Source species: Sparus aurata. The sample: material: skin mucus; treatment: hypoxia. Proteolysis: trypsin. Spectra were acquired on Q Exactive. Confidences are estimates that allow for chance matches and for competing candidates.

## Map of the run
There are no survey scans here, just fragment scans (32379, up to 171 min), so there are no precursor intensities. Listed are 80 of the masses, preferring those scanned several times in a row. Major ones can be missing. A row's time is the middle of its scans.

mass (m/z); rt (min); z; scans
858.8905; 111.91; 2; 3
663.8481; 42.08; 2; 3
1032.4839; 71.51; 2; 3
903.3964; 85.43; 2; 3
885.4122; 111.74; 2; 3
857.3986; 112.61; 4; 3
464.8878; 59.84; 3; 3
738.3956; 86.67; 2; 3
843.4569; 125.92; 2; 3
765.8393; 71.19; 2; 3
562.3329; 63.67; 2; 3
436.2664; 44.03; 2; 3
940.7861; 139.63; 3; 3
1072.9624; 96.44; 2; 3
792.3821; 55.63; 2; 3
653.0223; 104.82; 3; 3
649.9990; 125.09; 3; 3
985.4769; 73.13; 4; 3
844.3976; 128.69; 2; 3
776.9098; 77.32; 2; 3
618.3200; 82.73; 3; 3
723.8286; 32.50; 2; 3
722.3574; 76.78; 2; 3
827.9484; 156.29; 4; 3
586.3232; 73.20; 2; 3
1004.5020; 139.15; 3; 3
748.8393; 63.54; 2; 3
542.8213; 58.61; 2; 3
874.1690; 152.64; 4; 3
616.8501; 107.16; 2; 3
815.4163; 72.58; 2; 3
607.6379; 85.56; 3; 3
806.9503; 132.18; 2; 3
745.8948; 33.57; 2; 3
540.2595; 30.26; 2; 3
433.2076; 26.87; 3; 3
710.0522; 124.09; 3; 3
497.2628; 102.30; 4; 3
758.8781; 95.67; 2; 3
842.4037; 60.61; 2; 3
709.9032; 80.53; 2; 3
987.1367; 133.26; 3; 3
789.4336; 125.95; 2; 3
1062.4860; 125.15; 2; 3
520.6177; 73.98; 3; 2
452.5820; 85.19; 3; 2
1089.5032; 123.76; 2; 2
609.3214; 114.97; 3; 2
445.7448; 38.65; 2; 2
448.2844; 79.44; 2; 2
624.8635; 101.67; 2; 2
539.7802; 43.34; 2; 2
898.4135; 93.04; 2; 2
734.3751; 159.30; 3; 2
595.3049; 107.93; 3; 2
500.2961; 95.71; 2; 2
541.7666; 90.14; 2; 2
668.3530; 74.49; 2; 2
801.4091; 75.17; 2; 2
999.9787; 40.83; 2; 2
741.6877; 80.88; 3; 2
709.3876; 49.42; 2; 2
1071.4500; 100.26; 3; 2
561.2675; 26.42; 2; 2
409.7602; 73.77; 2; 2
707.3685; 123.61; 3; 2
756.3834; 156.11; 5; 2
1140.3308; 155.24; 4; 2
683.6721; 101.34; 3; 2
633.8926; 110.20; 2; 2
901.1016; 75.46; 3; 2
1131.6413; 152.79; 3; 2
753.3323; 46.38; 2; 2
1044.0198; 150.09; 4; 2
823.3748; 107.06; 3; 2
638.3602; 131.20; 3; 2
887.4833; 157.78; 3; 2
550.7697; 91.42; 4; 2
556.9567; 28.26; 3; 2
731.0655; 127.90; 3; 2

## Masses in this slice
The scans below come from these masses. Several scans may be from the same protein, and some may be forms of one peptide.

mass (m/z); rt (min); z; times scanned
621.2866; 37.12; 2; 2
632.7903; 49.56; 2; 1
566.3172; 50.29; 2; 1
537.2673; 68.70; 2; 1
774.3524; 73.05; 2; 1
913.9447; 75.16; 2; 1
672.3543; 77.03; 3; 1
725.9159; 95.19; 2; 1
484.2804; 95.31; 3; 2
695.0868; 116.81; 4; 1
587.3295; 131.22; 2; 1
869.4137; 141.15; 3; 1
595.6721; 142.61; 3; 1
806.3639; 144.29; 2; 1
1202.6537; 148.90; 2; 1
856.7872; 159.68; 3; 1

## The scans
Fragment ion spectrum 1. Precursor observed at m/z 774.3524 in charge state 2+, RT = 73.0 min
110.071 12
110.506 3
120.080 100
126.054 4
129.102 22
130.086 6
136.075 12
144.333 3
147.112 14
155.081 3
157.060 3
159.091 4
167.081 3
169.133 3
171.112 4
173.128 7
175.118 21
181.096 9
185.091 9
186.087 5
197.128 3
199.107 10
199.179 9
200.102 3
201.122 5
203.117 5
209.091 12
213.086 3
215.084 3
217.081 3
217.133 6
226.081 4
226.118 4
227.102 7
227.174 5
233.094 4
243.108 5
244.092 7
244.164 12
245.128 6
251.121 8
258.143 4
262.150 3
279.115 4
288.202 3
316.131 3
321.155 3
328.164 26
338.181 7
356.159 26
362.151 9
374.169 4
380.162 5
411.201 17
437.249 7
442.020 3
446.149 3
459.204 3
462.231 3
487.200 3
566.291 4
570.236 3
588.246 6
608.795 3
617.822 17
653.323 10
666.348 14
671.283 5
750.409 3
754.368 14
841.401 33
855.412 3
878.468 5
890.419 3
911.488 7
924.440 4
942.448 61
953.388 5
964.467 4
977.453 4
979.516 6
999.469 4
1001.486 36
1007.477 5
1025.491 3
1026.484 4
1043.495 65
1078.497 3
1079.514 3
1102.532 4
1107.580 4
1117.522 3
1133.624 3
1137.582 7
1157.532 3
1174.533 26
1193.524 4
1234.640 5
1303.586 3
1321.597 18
ID: EPFMTTSTSEVYR (0.99)
From: Mixed lineage kinase domain like pseudokinase (MLKL, A0A671U353)
Labelled peaks: imm. F = 120.080, imm. Y = 136.075, y(1) = 175.118, a(2) = 199.107, b(2)-H2O = 209.091, internal MT-H2O = 215.084, internal SE = 217.081, internal PF-CO = 217.133, b(2) = 227.102, internal MT = 233.094, internal PF = 245.128, internal FM-CO = 251.121, internal FM = 279.115, y(2)-NH3 = 321.155, y(2) = 338.181, b(3)-H2O = 356.159, internal FMT-H2O = 362.151, b(3) = 374.169, internal FMT = 380.162, y(3) = 437.249, b(4)-H2O = 487.200, y(4) = 566.291, b(5)-H2O = 588.246, y(5) = 653.323, y(6) = 754.368, y(7) = 841.401, y(8)-H2O = 924.440, y(8) = 942.448, y(9)-H2O = 1025.491, y(9) = 1043.495, y(10) = 1174.533, y(11)-H2O = 1303.586, y(11) = 1321.597

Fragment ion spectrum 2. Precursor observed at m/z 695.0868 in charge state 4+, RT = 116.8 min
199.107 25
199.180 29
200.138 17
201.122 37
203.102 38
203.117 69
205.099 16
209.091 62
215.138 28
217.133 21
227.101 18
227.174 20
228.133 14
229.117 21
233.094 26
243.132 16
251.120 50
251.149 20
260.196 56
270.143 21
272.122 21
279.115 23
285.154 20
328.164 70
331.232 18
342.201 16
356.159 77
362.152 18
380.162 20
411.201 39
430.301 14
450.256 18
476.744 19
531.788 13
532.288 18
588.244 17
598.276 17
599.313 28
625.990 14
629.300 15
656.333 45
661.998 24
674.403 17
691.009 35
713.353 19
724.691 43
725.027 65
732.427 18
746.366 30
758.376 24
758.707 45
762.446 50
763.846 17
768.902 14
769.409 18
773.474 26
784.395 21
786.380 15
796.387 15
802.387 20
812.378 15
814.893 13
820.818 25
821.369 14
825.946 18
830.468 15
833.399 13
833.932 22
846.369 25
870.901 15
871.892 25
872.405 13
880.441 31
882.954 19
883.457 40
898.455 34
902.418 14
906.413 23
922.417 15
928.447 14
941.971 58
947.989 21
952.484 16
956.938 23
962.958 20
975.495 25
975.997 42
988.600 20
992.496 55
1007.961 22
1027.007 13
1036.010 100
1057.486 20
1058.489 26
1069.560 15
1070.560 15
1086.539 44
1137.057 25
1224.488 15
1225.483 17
ID: EPFMTTSTSEVYRGEYHGFQVAIK (0.99)
From: Mixed lineage kinase domain like pseudokinase (MLKL, A0A671U353)
Labelled peaks: a(2) = 199.107, b(2)-H2O = 209.091, b(2) = 227.101, y(2) = 260.196, y(3) = 331.232, b(3)-H2O = 356.159, internal FMT-H2O = 362.152, internal FMT = 380.162, y(4) = 430.301, y(8)^2+ = 450.256, y(9)^2+ = 531.788, b(5)-H2O = 588.244, y(17)^3+ = 661.998, y(18)^3+ = 691.009, y(19)^3+ = 724.691, y(19)^3+ iso1 = 725.027, y(20)^3+ = 758.376, y(20)^3+ iso1 = 758.707, y(7) = 762.446, y(13)^2+ = 784.395, y(14)^2+ = 833.932, y(15)^2+ = 898.455, y(16)^2+ = 941.971, y(17)^2+ = 992.496, y(18)-H2O^2+ = 1027.007, y(18)^2+ = 1036.010, y(19)^2+ = 1086.539, y(20)^2+ = 1137.057

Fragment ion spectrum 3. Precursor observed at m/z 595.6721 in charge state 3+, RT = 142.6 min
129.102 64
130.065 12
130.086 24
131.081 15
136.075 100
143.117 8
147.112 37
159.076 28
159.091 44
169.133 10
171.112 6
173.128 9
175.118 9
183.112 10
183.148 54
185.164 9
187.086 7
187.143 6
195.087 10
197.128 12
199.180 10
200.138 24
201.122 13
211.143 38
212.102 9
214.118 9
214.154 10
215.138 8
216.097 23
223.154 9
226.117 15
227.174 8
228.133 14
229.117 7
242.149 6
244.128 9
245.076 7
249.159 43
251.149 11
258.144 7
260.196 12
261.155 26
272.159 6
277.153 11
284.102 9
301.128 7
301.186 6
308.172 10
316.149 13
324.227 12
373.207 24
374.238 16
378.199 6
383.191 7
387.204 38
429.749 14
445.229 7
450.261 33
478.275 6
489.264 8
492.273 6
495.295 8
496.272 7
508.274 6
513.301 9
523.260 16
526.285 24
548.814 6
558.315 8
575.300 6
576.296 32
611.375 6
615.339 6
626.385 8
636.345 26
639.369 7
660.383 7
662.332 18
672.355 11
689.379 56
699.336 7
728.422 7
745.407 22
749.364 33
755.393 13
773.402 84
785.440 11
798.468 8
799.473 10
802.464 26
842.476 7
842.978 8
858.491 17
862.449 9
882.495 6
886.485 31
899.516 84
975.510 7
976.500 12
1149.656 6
ID: TGGLGHIHIPLLSDLNK (0.99)
From: Thioredoxin-dependent peroxide reductase, mitochondrial (PRDX3, A0A671XM95)
Labelled peaks: y(1)-H2O = 129.102, y(1)-NH3 = 130.086, y(2)^2+ = 131.081, internal GL-CO = 143.117, y(1) = 147.112, b(2) = 159.076, internal GL = 171.112, internal LS-CO = 173.128, internal LS-H2O = 183.112, internal IP-CO = 183.148, internal GH = 195.087, internal LL-CO = 199.180, internal LN-CO = 200.138, internal LS = 201.122, internal IP = 211.143, b(3) = 216.097, internal HI-CO = 223.154, internal LL = 227.174, internal LN = 228.133, internal DL = 229.117, y(2)-NH3 = 244.128, internal HI = 251.149, y(2) = 261.155, internal LGH = 308.172, internal LSD = 316.149, internal IPL = 324.227, y(3) = 374.238, b(8)-H2O^2+ = 378.199, b(8)^2+ = 387.204, internal GHIH = 445.229, y(8)^2+ = 450.261, y(4) = 489.264, b(10)^2+ = 492.273, b(6) = 523.260, internal PLLSD = 526.285, b(11)^2+ = 548.814, y(5) = 576.296, b(7) = 636.345, internal PLLSDL = 639.369, y(6)-NH3 = 672.355, y(6) = 689.379, a(8) = 745.407, b(8)-H2O = 755.393, b(8) = 773.402, y(7)-NH3 = 785.440, y(7) = 802.464, y(16)^2+ = 842.476, y(16)^2+ iso1 = 842.978, a(9) = 858.491, y(8)-NH3 = 882.495, b(9) = 886.485, y(8) = 899.516, y(10) = 1149.656

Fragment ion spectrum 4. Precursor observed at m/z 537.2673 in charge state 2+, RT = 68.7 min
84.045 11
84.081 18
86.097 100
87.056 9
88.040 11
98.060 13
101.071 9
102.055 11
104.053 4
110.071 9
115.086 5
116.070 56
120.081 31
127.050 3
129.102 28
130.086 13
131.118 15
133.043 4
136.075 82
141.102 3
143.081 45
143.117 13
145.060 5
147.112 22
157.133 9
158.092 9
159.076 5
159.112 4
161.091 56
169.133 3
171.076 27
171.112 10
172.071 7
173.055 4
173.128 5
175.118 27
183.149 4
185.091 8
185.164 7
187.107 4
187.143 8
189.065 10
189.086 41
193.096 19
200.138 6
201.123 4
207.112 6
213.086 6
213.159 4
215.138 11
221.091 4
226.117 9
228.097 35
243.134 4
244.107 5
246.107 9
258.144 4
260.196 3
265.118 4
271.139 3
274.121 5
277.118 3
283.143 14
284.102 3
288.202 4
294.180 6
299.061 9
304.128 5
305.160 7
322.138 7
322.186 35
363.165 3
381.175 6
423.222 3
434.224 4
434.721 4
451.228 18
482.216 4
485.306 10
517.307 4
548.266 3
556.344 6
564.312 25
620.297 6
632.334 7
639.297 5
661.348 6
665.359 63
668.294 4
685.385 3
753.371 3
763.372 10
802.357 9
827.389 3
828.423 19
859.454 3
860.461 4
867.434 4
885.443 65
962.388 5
ID: STGYTLEFR (0.99)
From: Fascin (FSCN1, A0A671WDE7)
Labelled peaks: imm. E-H2O = 84.045, imm. L/I = 86.097, imm. E = 102.055, imm. F = 120.081, imm. Y = 136.075, y(1)-NH3 = 158.092, internal TG = 159.076, a(2) = 161.091, b(2)-H2O = 171.076, y(1) = 175.118, internal TL-CO = 187.143, b(2) = 189.086, internal GY-CO = 193.096, internal TL = 215.138, internal GY = 221.091, b(3)-H2O = 228.097, internal LE = 243.134, b(3) = 246.107, internal YT = 265.118, internal EF = 277.118, internal TGY-H2O = 304.128, y(2)-NH3 = 305.160, internal TGY = 322.138, y(2) = 322.186, y(7)-H2O^2+ = 434.224, y(3) = 451.228, y(4) = 564.312, y(5) = 665.359, y(6) = 828.423, y(7)-H2O = 867.434, y(7) = 885.443

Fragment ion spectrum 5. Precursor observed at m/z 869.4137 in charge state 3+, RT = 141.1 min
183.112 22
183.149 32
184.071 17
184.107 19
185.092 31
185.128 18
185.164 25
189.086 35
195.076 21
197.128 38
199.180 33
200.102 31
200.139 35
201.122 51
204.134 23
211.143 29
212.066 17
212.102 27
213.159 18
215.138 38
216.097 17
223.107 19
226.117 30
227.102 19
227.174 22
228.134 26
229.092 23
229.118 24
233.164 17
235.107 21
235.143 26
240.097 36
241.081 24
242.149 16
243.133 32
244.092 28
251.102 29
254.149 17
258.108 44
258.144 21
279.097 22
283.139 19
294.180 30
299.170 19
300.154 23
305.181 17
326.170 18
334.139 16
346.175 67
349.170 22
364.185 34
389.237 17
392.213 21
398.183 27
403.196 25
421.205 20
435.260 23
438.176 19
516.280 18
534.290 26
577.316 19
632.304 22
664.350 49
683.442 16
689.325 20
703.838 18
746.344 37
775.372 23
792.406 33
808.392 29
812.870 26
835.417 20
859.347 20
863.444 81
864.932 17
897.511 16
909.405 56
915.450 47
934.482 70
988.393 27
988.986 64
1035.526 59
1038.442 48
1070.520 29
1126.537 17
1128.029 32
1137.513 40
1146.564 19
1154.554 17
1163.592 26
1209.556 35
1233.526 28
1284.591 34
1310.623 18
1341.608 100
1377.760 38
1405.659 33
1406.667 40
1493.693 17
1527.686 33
ID: STYDYFTLAFRDGAYSLQDSTGK (0.90)
From: Fascin (FSCN1, A0A671WDE7)
Labelled peaks: b(2) = 189.086, y(2) = 204.134, y(3) = 305.181, b(3)-H2O = 334.139, y(4) = 392.213, y(15)^2+ = 808.392, y(8) = 835.417, y(16)^2+ = 864.932, y(17)^2+ = 915.450, y(18)^2+ = 988.986, y(19)^2+ = 1070.520, y(11) = 1126.537, y(20)^2+ = 1128.029, b(10) = 1209.556, y(14)-NH3 = 1527.686
Likely co-fragmented peptide: LSYVALDFEQEM[Oxidation]QTAAQSSTLEK, 3+, precursor 869.08. Ions: b(2) = 201.122, b(3) = 364.185, y(3) = 389.237, b(5) = 534.290, y(5) = 577.316, y(6) = 664.350, y(7) = 792.406, y(8) = 863.444, y(9) = 934.482, y(10) = 1035.526, y(11) = 1163.592, y(12) = 1310.623

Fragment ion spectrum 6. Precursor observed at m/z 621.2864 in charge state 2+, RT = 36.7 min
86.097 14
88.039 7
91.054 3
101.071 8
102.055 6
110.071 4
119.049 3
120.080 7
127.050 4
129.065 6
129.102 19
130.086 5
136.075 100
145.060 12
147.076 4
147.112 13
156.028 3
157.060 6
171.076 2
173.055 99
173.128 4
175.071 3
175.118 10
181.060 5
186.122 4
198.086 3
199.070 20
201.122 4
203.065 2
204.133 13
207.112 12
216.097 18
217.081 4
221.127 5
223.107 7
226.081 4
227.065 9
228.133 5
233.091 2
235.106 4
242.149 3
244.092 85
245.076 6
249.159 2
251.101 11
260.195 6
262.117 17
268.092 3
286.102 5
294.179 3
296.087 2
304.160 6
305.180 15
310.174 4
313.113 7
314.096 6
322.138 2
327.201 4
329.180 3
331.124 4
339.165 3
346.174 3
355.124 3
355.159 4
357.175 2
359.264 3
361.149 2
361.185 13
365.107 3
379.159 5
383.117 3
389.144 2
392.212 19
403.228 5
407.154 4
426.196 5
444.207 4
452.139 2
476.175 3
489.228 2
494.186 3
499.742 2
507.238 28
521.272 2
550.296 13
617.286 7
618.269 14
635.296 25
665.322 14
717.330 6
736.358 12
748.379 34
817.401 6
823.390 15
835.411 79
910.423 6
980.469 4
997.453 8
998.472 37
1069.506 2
Relative to scan 5, this peptide measures about 1364.66 Da lighter. Recurring here: scan 5's y(2), y(3), y(4) and y(8).
ID: DGAYSLQDSTGK (0.99)
From: Fascin (FSCN1, A0A671WDE7)
Labelled peaks: imm. L/I = 86.097, a(1) = 88.039, imm. Q = 101.071, internal GA = 129.065, y(1)-H2O = 129.102, y(1)-NH3 = 130.086, imm. Y = 136.075, a(2) = 145.060, y(1) = 147.112, b(2) = 173.055, internal SL-CO = 173.128, internal DS-CO = 175.071, y(2)-H2O = 186.122, internal SL = 201.122, internal DS = 203.065, y(2) = 204.133, internal AY-CO = 207.112, a(3) = 216.097, internal YS-CO = 223.107, b(3)-H2O = 226.081, internal YS-H2O = 233.091, internal AY = 235.106, internal LQ = 242.149, b(3) = 244.092, internal YS = 251.101, y(3) = 305.180, internal QDS-H2O = 313.113, internal AYS = 322.138, internal SLQ = 329.180, internal QDS = 331.124, internal LQD = 357.175, a(4) = 379.159, b(4)-H2O = 389.144, y(4) = 392.212, b(4) = 407.154, internal SLQD = 444.207, b(5)-H2O = 476.175, y(5)-H2O = 489.228, b(5) = 494.186, y(9)^2+ = 499.742, y(5) = 507.238, y(6)-H2O = 617.286, y(6)-NH3 = 618.269, y(6) = 635.296, y(7) = 748.379, y(8)-H2O = 817.401, y(8) = 835.411, y(9)-H2O = 980.469, y(9) = 998.472, y(10) = 1069.506
Likely co-fragmented peptide: EDSSSADFVER, 2+, precursor 621.27. Ions: y(1) = 175.118, b(2) = 245.076, y(2) = 304.160, y(3) = 403.228, y(4) = 550.296, y(5) = 665.322, y(6) = 736.358, y(7) = 823.390, y(8) = 910.423, y(9) = 997.453

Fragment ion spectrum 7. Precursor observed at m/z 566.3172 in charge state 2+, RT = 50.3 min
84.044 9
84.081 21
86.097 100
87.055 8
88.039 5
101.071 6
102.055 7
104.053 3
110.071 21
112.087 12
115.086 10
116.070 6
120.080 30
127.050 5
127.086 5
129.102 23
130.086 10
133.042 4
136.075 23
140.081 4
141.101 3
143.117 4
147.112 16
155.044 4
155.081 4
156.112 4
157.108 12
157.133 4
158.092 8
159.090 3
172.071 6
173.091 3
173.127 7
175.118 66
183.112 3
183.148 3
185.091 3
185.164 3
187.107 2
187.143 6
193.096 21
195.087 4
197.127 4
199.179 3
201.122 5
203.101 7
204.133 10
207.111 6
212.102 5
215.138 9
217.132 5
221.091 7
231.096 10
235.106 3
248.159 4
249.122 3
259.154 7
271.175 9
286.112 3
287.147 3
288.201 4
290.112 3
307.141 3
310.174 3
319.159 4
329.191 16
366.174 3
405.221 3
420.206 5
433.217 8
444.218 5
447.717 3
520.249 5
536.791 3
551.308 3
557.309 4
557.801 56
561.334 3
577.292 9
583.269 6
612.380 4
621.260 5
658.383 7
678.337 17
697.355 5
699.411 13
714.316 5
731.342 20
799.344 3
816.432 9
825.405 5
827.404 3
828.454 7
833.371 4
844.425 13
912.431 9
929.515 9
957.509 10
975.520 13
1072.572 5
ID: RFESPNILR (0.99)
From: Mixed lineage kinase domain like pseudokinase (MLKL, A0A671U353)
Labelled peaks: imm. E-H2O = 84.044, imm. L/I = 86.097, imm. N = 87.055, imm. E = 102.055, imm. R-NH3 = 112.087, imm. F = 120.080, y(1)-H2O = 157.108, y(1)-NH3 = 158.092, y(1) = 175.118, internal SP = 185.091, internal PN = 212.102, y(2)-NH3 = 271.175, b(2)-NH3 = 287.147, y(2) = 288.201, b(6)^2+ = 366.174, a(3) = 405.221, b(3) = 433.217, b(4) = 520.249, prec-H2O^2+ = 557.309, prec-NH3^2+ = 557.801, y(5) = 612.380, y(6) = 699.411, b(6)-NH3 = 714.316, b(6) = 731.342, a(7) = 816.432, b(7)-NH3 = 827.404, y(7) = 828.454, b(7) = 844.425, a(8) = 929.515, b(8) = 957.509, y(8) = 975.520

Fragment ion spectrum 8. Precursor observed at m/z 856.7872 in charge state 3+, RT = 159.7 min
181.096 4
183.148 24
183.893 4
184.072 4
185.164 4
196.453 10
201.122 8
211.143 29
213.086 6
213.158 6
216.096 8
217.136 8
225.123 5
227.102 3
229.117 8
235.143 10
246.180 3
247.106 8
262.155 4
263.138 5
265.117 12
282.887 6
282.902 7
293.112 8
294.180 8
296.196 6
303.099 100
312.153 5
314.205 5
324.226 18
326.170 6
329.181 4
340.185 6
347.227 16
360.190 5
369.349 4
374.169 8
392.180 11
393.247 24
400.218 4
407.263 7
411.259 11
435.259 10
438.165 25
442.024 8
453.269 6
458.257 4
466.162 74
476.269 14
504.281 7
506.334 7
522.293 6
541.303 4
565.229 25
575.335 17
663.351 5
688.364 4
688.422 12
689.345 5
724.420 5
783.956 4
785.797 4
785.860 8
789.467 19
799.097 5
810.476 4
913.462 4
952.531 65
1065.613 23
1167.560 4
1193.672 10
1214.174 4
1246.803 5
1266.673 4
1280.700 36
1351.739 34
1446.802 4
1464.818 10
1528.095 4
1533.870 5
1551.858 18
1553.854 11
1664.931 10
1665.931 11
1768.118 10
ID: [Acetyl]-MEYVEPILSIASQIYTLVETVK (0.99)
From: Mixed lineage kinase domain like pseudokinase (MLKL, A0A671U353)
Labelled peaks: internal PI-CO = 183.148, internal LV-CO = 185.164, internal LS = 201.122, internal PI = 211.143, internal LV = 213.158, internal SQ = 216.096, internal EP = 227.102, internal VE = 229.117, internal YV-CO = 235.143, y(2) = 246.180, internal YT-H2O = 247.106, internal YV = 263.138, internal YT = 265.117, internal EY = 293.112, internal ILS-H2O = 296.196, b(2) = 303.099, internal ILS = 314.205, internal PIL = 324.226, internal VEP = 326.170, internal SQI = 329.181, internal EPI = 340.185, y(3) = 347.227, internal EYV-H2O = 374.169, internal EYV = 392.180, internal IASQ = 400.218, internal PILS = 411.259, a(3) = 438.165, internal EPIL = 453.269, y(4)-H2O = 458.257, b(3) = 466.162, y(4) = 476.269, b(4) = 565.229, y(5) = 575.335, y(6) = 688.422, y(7) = 789.467, y(21)^3+ = 799.097, y(8) = 952.531, y(9) = 1065.613, y(10) = 1193.672, y(11) = 1280.700, y(12) = 1351.739, y(13)-H2O = 1446.802, y(13) = 1464.818, y(14) = 1551.858, y(15) = 1664.931, y(15) iso1 = 1665.931

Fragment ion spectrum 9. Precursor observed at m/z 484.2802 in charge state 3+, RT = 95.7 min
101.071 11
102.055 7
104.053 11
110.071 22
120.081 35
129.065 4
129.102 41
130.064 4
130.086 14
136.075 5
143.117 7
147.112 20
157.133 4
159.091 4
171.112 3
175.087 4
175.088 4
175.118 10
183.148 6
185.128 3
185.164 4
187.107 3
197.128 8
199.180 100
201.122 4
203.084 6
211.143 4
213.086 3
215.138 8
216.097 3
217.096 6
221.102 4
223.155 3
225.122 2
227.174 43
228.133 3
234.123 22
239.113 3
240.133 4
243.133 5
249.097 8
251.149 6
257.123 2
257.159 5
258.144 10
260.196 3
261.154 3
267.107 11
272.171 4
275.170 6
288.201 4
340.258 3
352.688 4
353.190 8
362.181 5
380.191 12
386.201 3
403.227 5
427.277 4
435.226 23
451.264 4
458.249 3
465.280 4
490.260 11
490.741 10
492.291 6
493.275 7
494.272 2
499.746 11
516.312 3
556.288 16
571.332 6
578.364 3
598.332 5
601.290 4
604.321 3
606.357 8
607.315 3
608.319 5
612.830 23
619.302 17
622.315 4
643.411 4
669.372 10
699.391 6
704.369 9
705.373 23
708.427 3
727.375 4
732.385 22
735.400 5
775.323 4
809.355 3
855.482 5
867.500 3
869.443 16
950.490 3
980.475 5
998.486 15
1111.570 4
ID: ILLIEHLESQQK (0.99)
From: a variant or close relative of Mixed lineage kinase domain like pseudokinase (MLKL, A0A671U353)
Labelled peaks: imm. Q = 101.071, imm. E = 102.055, imm. H = 110.071, y(1)-H2O = 129.102, y(1)-NH3 = 130.086, y(1) = 147.112, a(2) = 199.180, internal IE-CO = 215.138, internal SQ = 216.097, internal HL-CO = 223.155, internal IE-H2O = 225.122, b(2) = 227.174, internal EH-CO = 239.113, internal IE = 243.133, internal EH-H2O = 249.097, internal HL = 251.149, internal QQ = 257.123, y(2)-H2O = 257.159, y(2)-NH3 = 258.144, internal EH = 267.107, y(2) = 275.170, b(3) = 340.258, internal IEH-H2O = 362.181, internal IEH = 380.191, y(3)-NH3 = 386.201, y(3) = 403.227, y(7)^2+ = 435.226, y(4) = 490.260, y(8)-H2O^2+ = 490.741, internal LIEH = 493.275, y(8)^2+ = 499.746, y(9)^2+ = 556.288, y(5)-H2O = 601.290, y(10)-NH3^2+ = 604.321, y(10)^2+ = 612.830, y(5) = 619.302, y(11)^2+ = 669.372, y(6) = 732.385, y(7) = 869.443, y(8)-H2O = 980.475, y(8) = 998.486, y(9) = 1111.570

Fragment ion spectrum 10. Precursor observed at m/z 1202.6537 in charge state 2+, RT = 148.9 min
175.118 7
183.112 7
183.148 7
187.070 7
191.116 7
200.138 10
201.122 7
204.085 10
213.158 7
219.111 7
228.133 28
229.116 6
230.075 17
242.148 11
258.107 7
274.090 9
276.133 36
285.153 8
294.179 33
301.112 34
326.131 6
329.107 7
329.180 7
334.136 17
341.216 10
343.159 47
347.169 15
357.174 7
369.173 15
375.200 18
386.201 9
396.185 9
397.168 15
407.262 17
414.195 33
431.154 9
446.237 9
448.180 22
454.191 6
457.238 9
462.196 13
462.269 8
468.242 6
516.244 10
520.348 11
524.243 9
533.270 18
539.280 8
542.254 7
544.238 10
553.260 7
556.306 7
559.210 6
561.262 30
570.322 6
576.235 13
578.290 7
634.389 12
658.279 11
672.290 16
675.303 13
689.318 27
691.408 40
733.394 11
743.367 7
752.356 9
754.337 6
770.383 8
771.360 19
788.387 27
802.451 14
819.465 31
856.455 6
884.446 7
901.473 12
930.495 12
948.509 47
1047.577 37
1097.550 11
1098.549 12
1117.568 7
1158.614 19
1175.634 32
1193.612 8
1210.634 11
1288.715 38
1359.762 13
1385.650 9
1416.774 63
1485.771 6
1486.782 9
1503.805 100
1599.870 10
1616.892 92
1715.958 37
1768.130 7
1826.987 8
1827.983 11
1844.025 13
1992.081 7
ID: LNDAFQVLSGALQVEQGNLLFK (0.90)
From: Mixed lineage kinase domain like pseudokinase (MLKL, A0A671U353)
Labelled peaks: internal LS-H2O = 183.112, internal DA = 187.070, internal AF-CO = 191.116, a(2) = 200.138, internal LS = 201.122, internal VL = 213.158, internal AF = 219.111, b(2) = 228.133, internal VE = 229.116, internal ND = 230.075, internal LQ = 242.148, internal EQ = 258.107, internal FQ = 276.133, internal GNL = 285.153, y(2) = 294.179, internal NDA = 301.112, b(3)-NH3 = 326.131, internal LSGA = 329.180, internal DAF = 334.136, internal QVL = 341.216, b(3) = 343.159, internal AFQ = 347.169, internal QVE = 357.174, internal FQV = 375.200, a(4) = 386.201, b(4)-H2O = 396.185, b(4)-NH3 = 397.168, y(3) = 407.262, b(4) = 414.195, internal AFQV = 446.237, internal NDAF = 448.180, internal DAFQ = 462.196, y(4) = 520.348, a(5) = 533.270, b(5)-NH3 = 544.238, b(5) = 561.262, y(5) = 634.389, b(6)-NH3 = 672.290, b(6) = 689.318, y(6) = 691.408, b(7)-H2O = 770.383, b(7)-NH3 = 771.360, b(7) = 788.387, y(7) = 819.465, b(8)-NH3 = 884.446, b(8) = 901.473, y(8)-H2O = 930.495, y(8) = 948.509, y(9) = 1047.577, b(11)-H2O = 1098.549, y(10)-NH3 = 1158.614, y(10) = 1175.634, y(11) = 1288.715, y(12) = 1359.762, y(13) = 1416.774, y(14)-NH3 = 1486.782, y(14) = 1503.805, y(15)-NH3 = 1599.870, y(15) = 1616.892, y(16) = 1715.958, y(17)-NH3 = 1826.987, y(17)-NH3 iso1 = 1827.983, y(17) = 1844.025

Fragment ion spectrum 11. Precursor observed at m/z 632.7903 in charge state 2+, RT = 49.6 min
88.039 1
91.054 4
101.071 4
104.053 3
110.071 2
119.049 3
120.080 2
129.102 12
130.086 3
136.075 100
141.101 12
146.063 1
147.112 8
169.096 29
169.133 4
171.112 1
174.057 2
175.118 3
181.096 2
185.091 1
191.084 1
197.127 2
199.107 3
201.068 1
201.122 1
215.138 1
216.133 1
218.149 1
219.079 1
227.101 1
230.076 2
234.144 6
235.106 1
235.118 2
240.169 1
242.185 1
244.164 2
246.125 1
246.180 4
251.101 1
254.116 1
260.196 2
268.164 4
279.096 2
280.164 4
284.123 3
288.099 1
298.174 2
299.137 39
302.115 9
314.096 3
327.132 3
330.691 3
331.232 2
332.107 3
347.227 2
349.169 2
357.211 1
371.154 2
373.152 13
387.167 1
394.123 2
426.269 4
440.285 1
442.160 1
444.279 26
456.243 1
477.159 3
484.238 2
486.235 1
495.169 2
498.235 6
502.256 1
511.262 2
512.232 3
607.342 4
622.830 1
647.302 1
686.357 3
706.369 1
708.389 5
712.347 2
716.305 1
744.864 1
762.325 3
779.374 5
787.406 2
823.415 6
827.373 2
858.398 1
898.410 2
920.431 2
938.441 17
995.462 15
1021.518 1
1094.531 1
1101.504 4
ID: YYDDTYPTVK (0.99)
From: Coatomer subunit zeta (COPZ1, A0A671X9N0)
Labelled peaks: imm. D = 88.039, y(1)-H2O = 129.102, y(1)-NH3 = 130.086, imm. Y = 136.075, y(1) = 147.112, internal PT-CO = 171.112, internal PT-H2O = 181.096, internal PT = 199.107, internal TV = 201.122, y(2) = 246.180, internal YD-CO = 251.101, internal YD = 279.096, internal PTV-H2O = 280.164, internal PTV = 298.174, a(2) = 299.137, internal DDT-H2O = 314.096, b(2) = 327.132, internal DDT = 332.107, y(3) = 347.227, internal YDD = 394.123, y(4)-H2O = 426.269, b(3) = 442.160, y(4) = 444.279, internal YDDT = 495.169, y(5) = 607.342, y(6) = 708.389, y(7) = 823.415, y(8)-H2O = 920.431, y(8) = 938.441, y(9) = 1101.504
Likely co-fragmented peptide: APVPADSLYDSK, 2+, precursor 631.82. Ions: b(2) = 169.096, y(2) = 234.144, b(3) = 268.164, y(3) = 349.169, y(4) = 512.232, y(6) = 712.347, y(7) = 827.373, y(8) = 898.410, y(9) = 995.462, y(10) = 1094.531

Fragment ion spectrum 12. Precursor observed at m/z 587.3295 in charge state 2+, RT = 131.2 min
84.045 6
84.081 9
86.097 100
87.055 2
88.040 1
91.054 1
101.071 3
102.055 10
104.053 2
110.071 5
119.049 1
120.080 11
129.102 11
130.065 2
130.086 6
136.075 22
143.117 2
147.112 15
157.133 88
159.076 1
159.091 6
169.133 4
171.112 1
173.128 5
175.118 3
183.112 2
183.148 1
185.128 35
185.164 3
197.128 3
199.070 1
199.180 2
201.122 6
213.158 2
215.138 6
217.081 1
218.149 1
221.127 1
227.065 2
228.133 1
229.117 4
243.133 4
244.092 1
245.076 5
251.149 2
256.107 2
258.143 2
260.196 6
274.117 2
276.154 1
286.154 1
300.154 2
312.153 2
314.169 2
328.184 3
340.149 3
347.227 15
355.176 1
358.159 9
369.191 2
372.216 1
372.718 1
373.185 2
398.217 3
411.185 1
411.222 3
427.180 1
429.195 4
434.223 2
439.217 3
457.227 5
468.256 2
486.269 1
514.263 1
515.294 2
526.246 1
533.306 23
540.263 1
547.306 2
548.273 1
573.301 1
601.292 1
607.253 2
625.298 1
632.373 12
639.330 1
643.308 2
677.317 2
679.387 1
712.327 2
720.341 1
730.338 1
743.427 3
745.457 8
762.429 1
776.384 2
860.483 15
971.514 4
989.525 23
ID: ALEDLVWSIK (0.99)
From: Mixed lineage kinase domain like pseudokinase (MLKL, A0A671U353)
Labelled peaks: imm. E-H2O = 84.045, imm. K-NH3 = 84.081, imm. L/I = 86.097, imm. D = 88.040, imm. E = 102.055, y(1)-H2O = 129.102, y(1)-NH3 = 130.086, y(1) = 147.112, a(2) = 157.133, imm. W = 159.091, internal SI-CO = 173.128, internal SI-H2O = 183.112, b(2) = 185.128, internal LV-CO = 185.164, internal SI = 201.122, internal LV = 213.158, internal LE-CO = 215.138, internal ED-CO = 217.081, internal ED-H2O = 227.065, internal DL = 229.117, internal LE = 243.133, internal ED = 245.076, internal WS-H2O = 256.107, y(2) = 260.196, internal WS = 274.117, internal VW = 286.154, b(3) = 314.169, internal DLV = 328.184, internal LED-H2O = 340.149, y(3) = 347.227, internal VWS-H2O = 355.176, internal LED = 358.159, internal VWS = 373.185, b(4)-H2O = 411.185, b(4) = 429.195, internal EDLV = 457.227, internal LVWS = 486.269, internal DLVW = 514.263, y(4)-H2O = 515.294, y(4) = 533.306, y(5) = 632.373, y(6) = 745.457, y(7) = 860.483, y(8)-H2O = 971.514, y(8) = 989.525

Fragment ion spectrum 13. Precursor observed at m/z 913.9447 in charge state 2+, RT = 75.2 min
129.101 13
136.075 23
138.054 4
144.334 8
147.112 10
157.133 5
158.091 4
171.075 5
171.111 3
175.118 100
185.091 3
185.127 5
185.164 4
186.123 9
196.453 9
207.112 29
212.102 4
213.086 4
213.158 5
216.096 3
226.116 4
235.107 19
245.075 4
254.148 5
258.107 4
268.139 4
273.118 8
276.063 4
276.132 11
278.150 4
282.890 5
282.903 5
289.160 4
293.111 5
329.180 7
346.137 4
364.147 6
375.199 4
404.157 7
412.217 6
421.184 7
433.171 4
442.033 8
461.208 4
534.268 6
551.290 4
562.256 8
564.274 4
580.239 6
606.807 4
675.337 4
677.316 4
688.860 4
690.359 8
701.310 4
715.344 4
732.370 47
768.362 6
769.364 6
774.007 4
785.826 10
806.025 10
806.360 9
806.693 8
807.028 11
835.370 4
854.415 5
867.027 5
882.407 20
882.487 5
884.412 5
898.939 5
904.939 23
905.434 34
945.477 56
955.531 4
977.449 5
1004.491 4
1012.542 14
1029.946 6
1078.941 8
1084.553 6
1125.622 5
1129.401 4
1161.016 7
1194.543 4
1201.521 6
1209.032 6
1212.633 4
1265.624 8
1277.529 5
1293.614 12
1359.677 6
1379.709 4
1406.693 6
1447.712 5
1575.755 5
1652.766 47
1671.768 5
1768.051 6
ID: AYESFQRPSAGVLMDR (0.99)
From: Mixed lineage kinase domain like pseudokinase (MLKL, A0A671U353)
Labelled peaks: imm. Y = 136.075, y(1)-NH3 = 158.091, y(1) = 175.118, internal PS = 185.091, internal VL-CO = 185.164, a(2) = 207.112, internal VL = 213.158, internal SAG = 216.096, b(2) = 235.107, y(2)-NH3 = 273.118, internal FQ = 276.132, internal YE = 293.111, b(3)-H2O = 346.137, b(3) = 364.147, y(3)-NH3 = 404.157, internal PSAGV = 412.217, y(3) = 421.184, b(4)-H2O = 433.171, y(4) = 534.268, y(10)^2+ = 551.290, b(5)-H2O = 580.239, y(11)-NH3^2+ = 606.807, y(12)^2+ = 688.860, y(6) = 690.359, y(13)^2+ = 732.370, b(14)^2+ = 769.364, a(7) = 854.415, b(7) = 882.407, prec-H2O^2+ = 904.939, prec-NH3^2+ = 905.434, y(9) = 945.477, y(10)-NH3 = 1084.553, b(11) = 1194.543, a(12) = 1265.624, b(12) = 1293.614, y(12)-NH3 = 1359.677, b(13) = 1406.693, y(14)-NH3 = 1575.755, b(15) = 1652.766

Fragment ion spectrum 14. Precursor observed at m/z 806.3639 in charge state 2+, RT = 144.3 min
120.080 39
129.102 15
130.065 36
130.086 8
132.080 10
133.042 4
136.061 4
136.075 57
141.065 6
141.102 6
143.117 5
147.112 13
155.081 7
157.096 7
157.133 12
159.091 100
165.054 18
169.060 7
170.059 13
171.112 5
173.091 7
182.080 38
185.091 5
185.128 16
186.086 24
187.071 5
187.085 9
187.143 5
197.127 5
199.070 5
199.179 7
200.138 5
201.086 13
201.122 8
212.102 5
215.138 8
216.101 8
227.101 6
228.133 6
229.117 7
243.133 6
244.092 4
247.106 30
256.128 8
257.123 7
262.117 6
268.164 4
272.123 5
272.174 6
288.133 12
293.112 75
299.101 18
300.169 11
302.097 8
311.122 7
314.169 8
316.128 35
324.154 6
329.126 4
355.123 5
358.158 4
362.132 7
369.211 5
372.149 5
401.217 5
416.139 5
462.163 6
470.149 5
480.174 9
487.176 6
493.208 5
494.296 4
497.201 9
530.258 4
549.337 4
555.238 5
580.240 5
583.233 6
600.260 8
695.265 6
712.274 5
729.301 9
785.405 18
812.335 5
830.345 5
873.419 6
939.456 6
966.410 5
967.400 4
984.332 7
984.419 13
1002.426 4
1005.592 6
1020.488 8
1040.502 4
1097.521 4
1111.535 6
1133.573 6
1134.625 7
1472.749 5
ID: ANADDLETATLWEY (0.99)
From: Fascin (FSCN1, A0A671WDE7)
Labelled peaks: imm. Y = 136.075, imm. W = 159.091, b(2)-NH3 = 169.060, y(1) = 182.080, b(2) = 186.086, b(3) = 257.123, y(2)-H2O = 293.112, internal ADD = 302.097, y(2) = 311.122, b(4)-NH3 = 355.123, internal DLE = 358.158, b(4) = 372.149, internal TLW = 401.217, internal NADD = 416.139, b(5)-NH3 = 470.149, b(5) = 487.176, y(3) = 497.201, internal TLWE = 530.258, b(6)-NH3 = 583.233, b(6) = 600.260, b(7)-NH3 = 712.274, b(7) = 729.301, b(8)-H2O = 812.335, b(8) = 830.345, b(10)-H2O = 984.419, b(10) = 1002.426

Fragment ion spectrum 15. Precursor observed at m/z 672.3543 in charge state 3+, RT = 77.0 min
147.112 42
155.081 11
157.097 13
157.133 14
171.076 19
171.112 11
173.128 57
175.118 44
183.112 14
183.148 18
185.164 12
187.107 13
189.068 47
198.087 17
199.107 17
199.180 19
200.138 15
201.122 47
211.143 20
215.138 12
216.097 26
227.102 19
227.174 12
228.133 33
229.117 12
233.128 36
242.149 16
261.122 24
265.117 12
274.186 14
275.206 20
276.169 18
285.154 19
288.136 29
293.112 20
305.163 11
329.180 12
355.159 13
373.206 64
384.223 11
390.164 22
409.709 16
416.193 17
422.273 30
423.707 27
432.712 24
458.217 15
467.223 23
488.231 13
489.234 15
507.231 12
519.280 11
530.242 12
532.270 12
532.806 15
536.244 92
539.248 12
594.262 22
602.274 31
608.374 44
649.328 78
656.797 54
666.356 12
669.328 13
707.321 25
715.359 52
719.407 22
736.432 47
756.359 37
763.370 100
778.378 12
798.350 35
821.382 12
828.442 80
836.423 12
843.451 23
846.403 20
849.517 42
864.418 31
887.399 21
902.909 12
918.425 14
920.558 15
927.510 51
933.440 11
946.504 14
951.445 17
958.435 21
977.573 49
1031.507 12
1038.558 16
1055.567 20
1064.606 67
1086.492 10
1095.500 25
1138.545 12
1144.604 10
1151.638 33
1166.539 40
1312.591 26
ID: RYTDLNTSSGAIQSVFKK (0.99)
From: Mixed lineage kinase domain like pseudokinase (MLKL, A0A671U353)
Labelled peaks: y(1) = 147.112, internal SGA-H2O = 198.087, internal SGA = 216.097, internal GAI = 242.149, y(2) = 275.206, internal LNT = 329.180, y(3) = 422.273, b(7)-H2O^2+ = 423.707, b(7)^2+ = 432.712, b(8)-H2O^2+ = 467.223, y(10)^2+ = 532.806, b(4) = 536.244, b(10)-H2O^2+ = 539.248, y(5) = 608.374, b(5) = 649.328, prec-H2O^3+ = 666.356, y(6)-NH3 = 719.407, y(6) = 736.432, b(6) = 763.370, a(7) = 836.423, b(7)-H2O = 846.403, y(7) = 849.517, b(7) = 864.418, y(8) = 920.558, b(8)-H2O = 933.440, b(8) = 951.445, y(9) = 977.573, y(10) = 1064.606, b(10) = 1095.500, a(11) = 1138.545, y(11) = 1151.638, b(11) = 1166.539

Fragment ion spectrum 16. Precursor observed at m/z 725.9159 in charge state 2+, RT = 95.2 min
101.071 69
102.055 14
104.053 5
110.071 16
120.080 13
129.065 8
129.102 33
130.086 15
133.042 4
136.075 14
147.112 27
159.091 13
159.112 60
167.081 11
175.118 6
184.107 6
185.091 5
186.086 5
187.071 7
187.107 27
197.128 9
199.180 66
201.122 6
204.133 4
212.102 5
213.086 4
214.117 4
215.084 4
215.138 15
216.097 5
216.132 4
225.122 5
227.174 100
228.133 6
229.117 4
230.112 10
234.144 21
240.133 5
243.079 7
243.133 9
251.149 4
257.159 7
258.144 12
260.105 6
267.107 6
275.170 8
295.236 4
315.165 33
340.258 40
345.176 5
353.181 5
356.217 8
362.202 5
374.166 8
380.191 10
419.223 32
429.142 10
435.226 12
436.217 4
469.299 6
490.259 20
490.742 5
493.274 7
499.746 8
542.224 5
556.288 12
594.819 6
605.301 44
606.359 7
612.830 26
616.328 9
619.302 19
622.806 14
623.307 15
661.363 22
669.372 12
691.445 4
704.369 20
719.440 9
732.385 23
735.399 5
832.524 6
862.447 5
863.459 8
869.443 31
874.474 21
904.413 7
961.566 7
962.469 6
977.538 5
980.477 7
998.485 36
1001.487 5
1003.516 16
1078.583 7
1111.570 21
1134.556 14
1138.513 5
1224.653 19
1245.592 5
The same neutral mass as scan 9, in a different charge state. Shared peaks include that scan's y(7), y(7)^2+, y(8), y(8)^2+, y(9), y(9)^2+, y(10)^2+ and y(11)^2+.
ID: ILLIEHLESQQK (0.98)
From: a variant or close relative of Mixed lineage kinase domain like pseudokinase (MLKL, A0A671U353)
Labelled peaks: imm. Q = 101.071, imm. E = 102.055, imm. H = 110.071, y(1)-H2O = 129.102, y(1)-NH3 = 130.086, y(1) = 147.112, a(2) = 199.180, b(2) = 227.174, y(2)-H2O = 257.159, y(2)-NH3 = 258.144, y(2) = 275.170, b(3) = 340.258, internal LIE = 356.217, internal IEH = 380.191, y(7)^2+ = 435.226, internal LLIE = 469.299, y(4) = 490.259, y(8)-H2O^2+ = 490.742, internal LIEH = 493.274, y(8)^2+ = 499.746, y(9)^2+ = 556.288, y(10)^2+ = 612.830, y(5) = 619.302, y(11)^2+ = 669.372, a(6) = 691.445, b(6) = 719.440, y(6) = 732.385, b(7) = 832.524, y(7) = 869.443, b(8) = 961.566, y(8)-H2O = 980.477, y(8) = 998.485, y(9) = 1111.570, y(10) = 1224.653

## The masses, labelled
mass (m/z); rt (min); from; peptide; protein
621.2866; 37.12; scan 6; DGAYSLQDSTGK; FSCN1
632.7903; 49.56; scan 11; YYDDTYPTVK; COPZ1
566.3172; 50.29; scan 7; RFESPNILR; MLKL
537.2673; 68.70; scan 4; STGYTLEFR; FSCN1
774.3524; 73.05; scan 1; EPFMTTSTSEVYR; MLKL
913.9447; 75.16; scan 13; AYESFQRPSAGVLMDR; MLKL
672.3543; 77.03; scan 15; RYTDLNTSSGAIQSVFKK; MLKL
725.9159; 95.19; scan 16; ILLIEHLESQQK; a variant or close relative of MLKL
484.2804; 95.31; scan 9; ILLIEHLESQQK; a variant or close relative of MLKL
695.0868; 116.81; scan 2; EPFMTTSTSEVYRGEYHGFQVAIK; MLKL
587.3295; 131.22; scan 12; ALEDLVWSIK; MLKL
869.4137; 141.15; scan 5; STYDYFTLAFRDGAYSLQDSTGK; FSCN1
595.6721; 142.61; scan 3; TGGLGHIHIPLLSDLNK; PRDX3
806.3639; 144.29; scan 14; ANADDLETATLWEY; FSCN1
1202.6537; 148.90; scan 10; LNDAFQVLSGALQVEQGNLLFK; MLKL
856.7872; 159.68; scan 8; [Acetyl]-MEYVEPILSIASQIYTLVETVK; MLKL

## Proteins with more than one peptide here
- Scans 1, 2, 7, 8, 9, 10, 12, 13, 15 and 16: 9 peptides of Mixed lineage kinase domain like pseudokinase (MLKL, A0A671U353) or of its close relatives.
- Scans 4, 5, 6 and 14: 4 peptides of Fascin (FSCN1, A0A671WDE7). These scans cover residues 211-219, 411-433 and 484-497 of its 497 residues.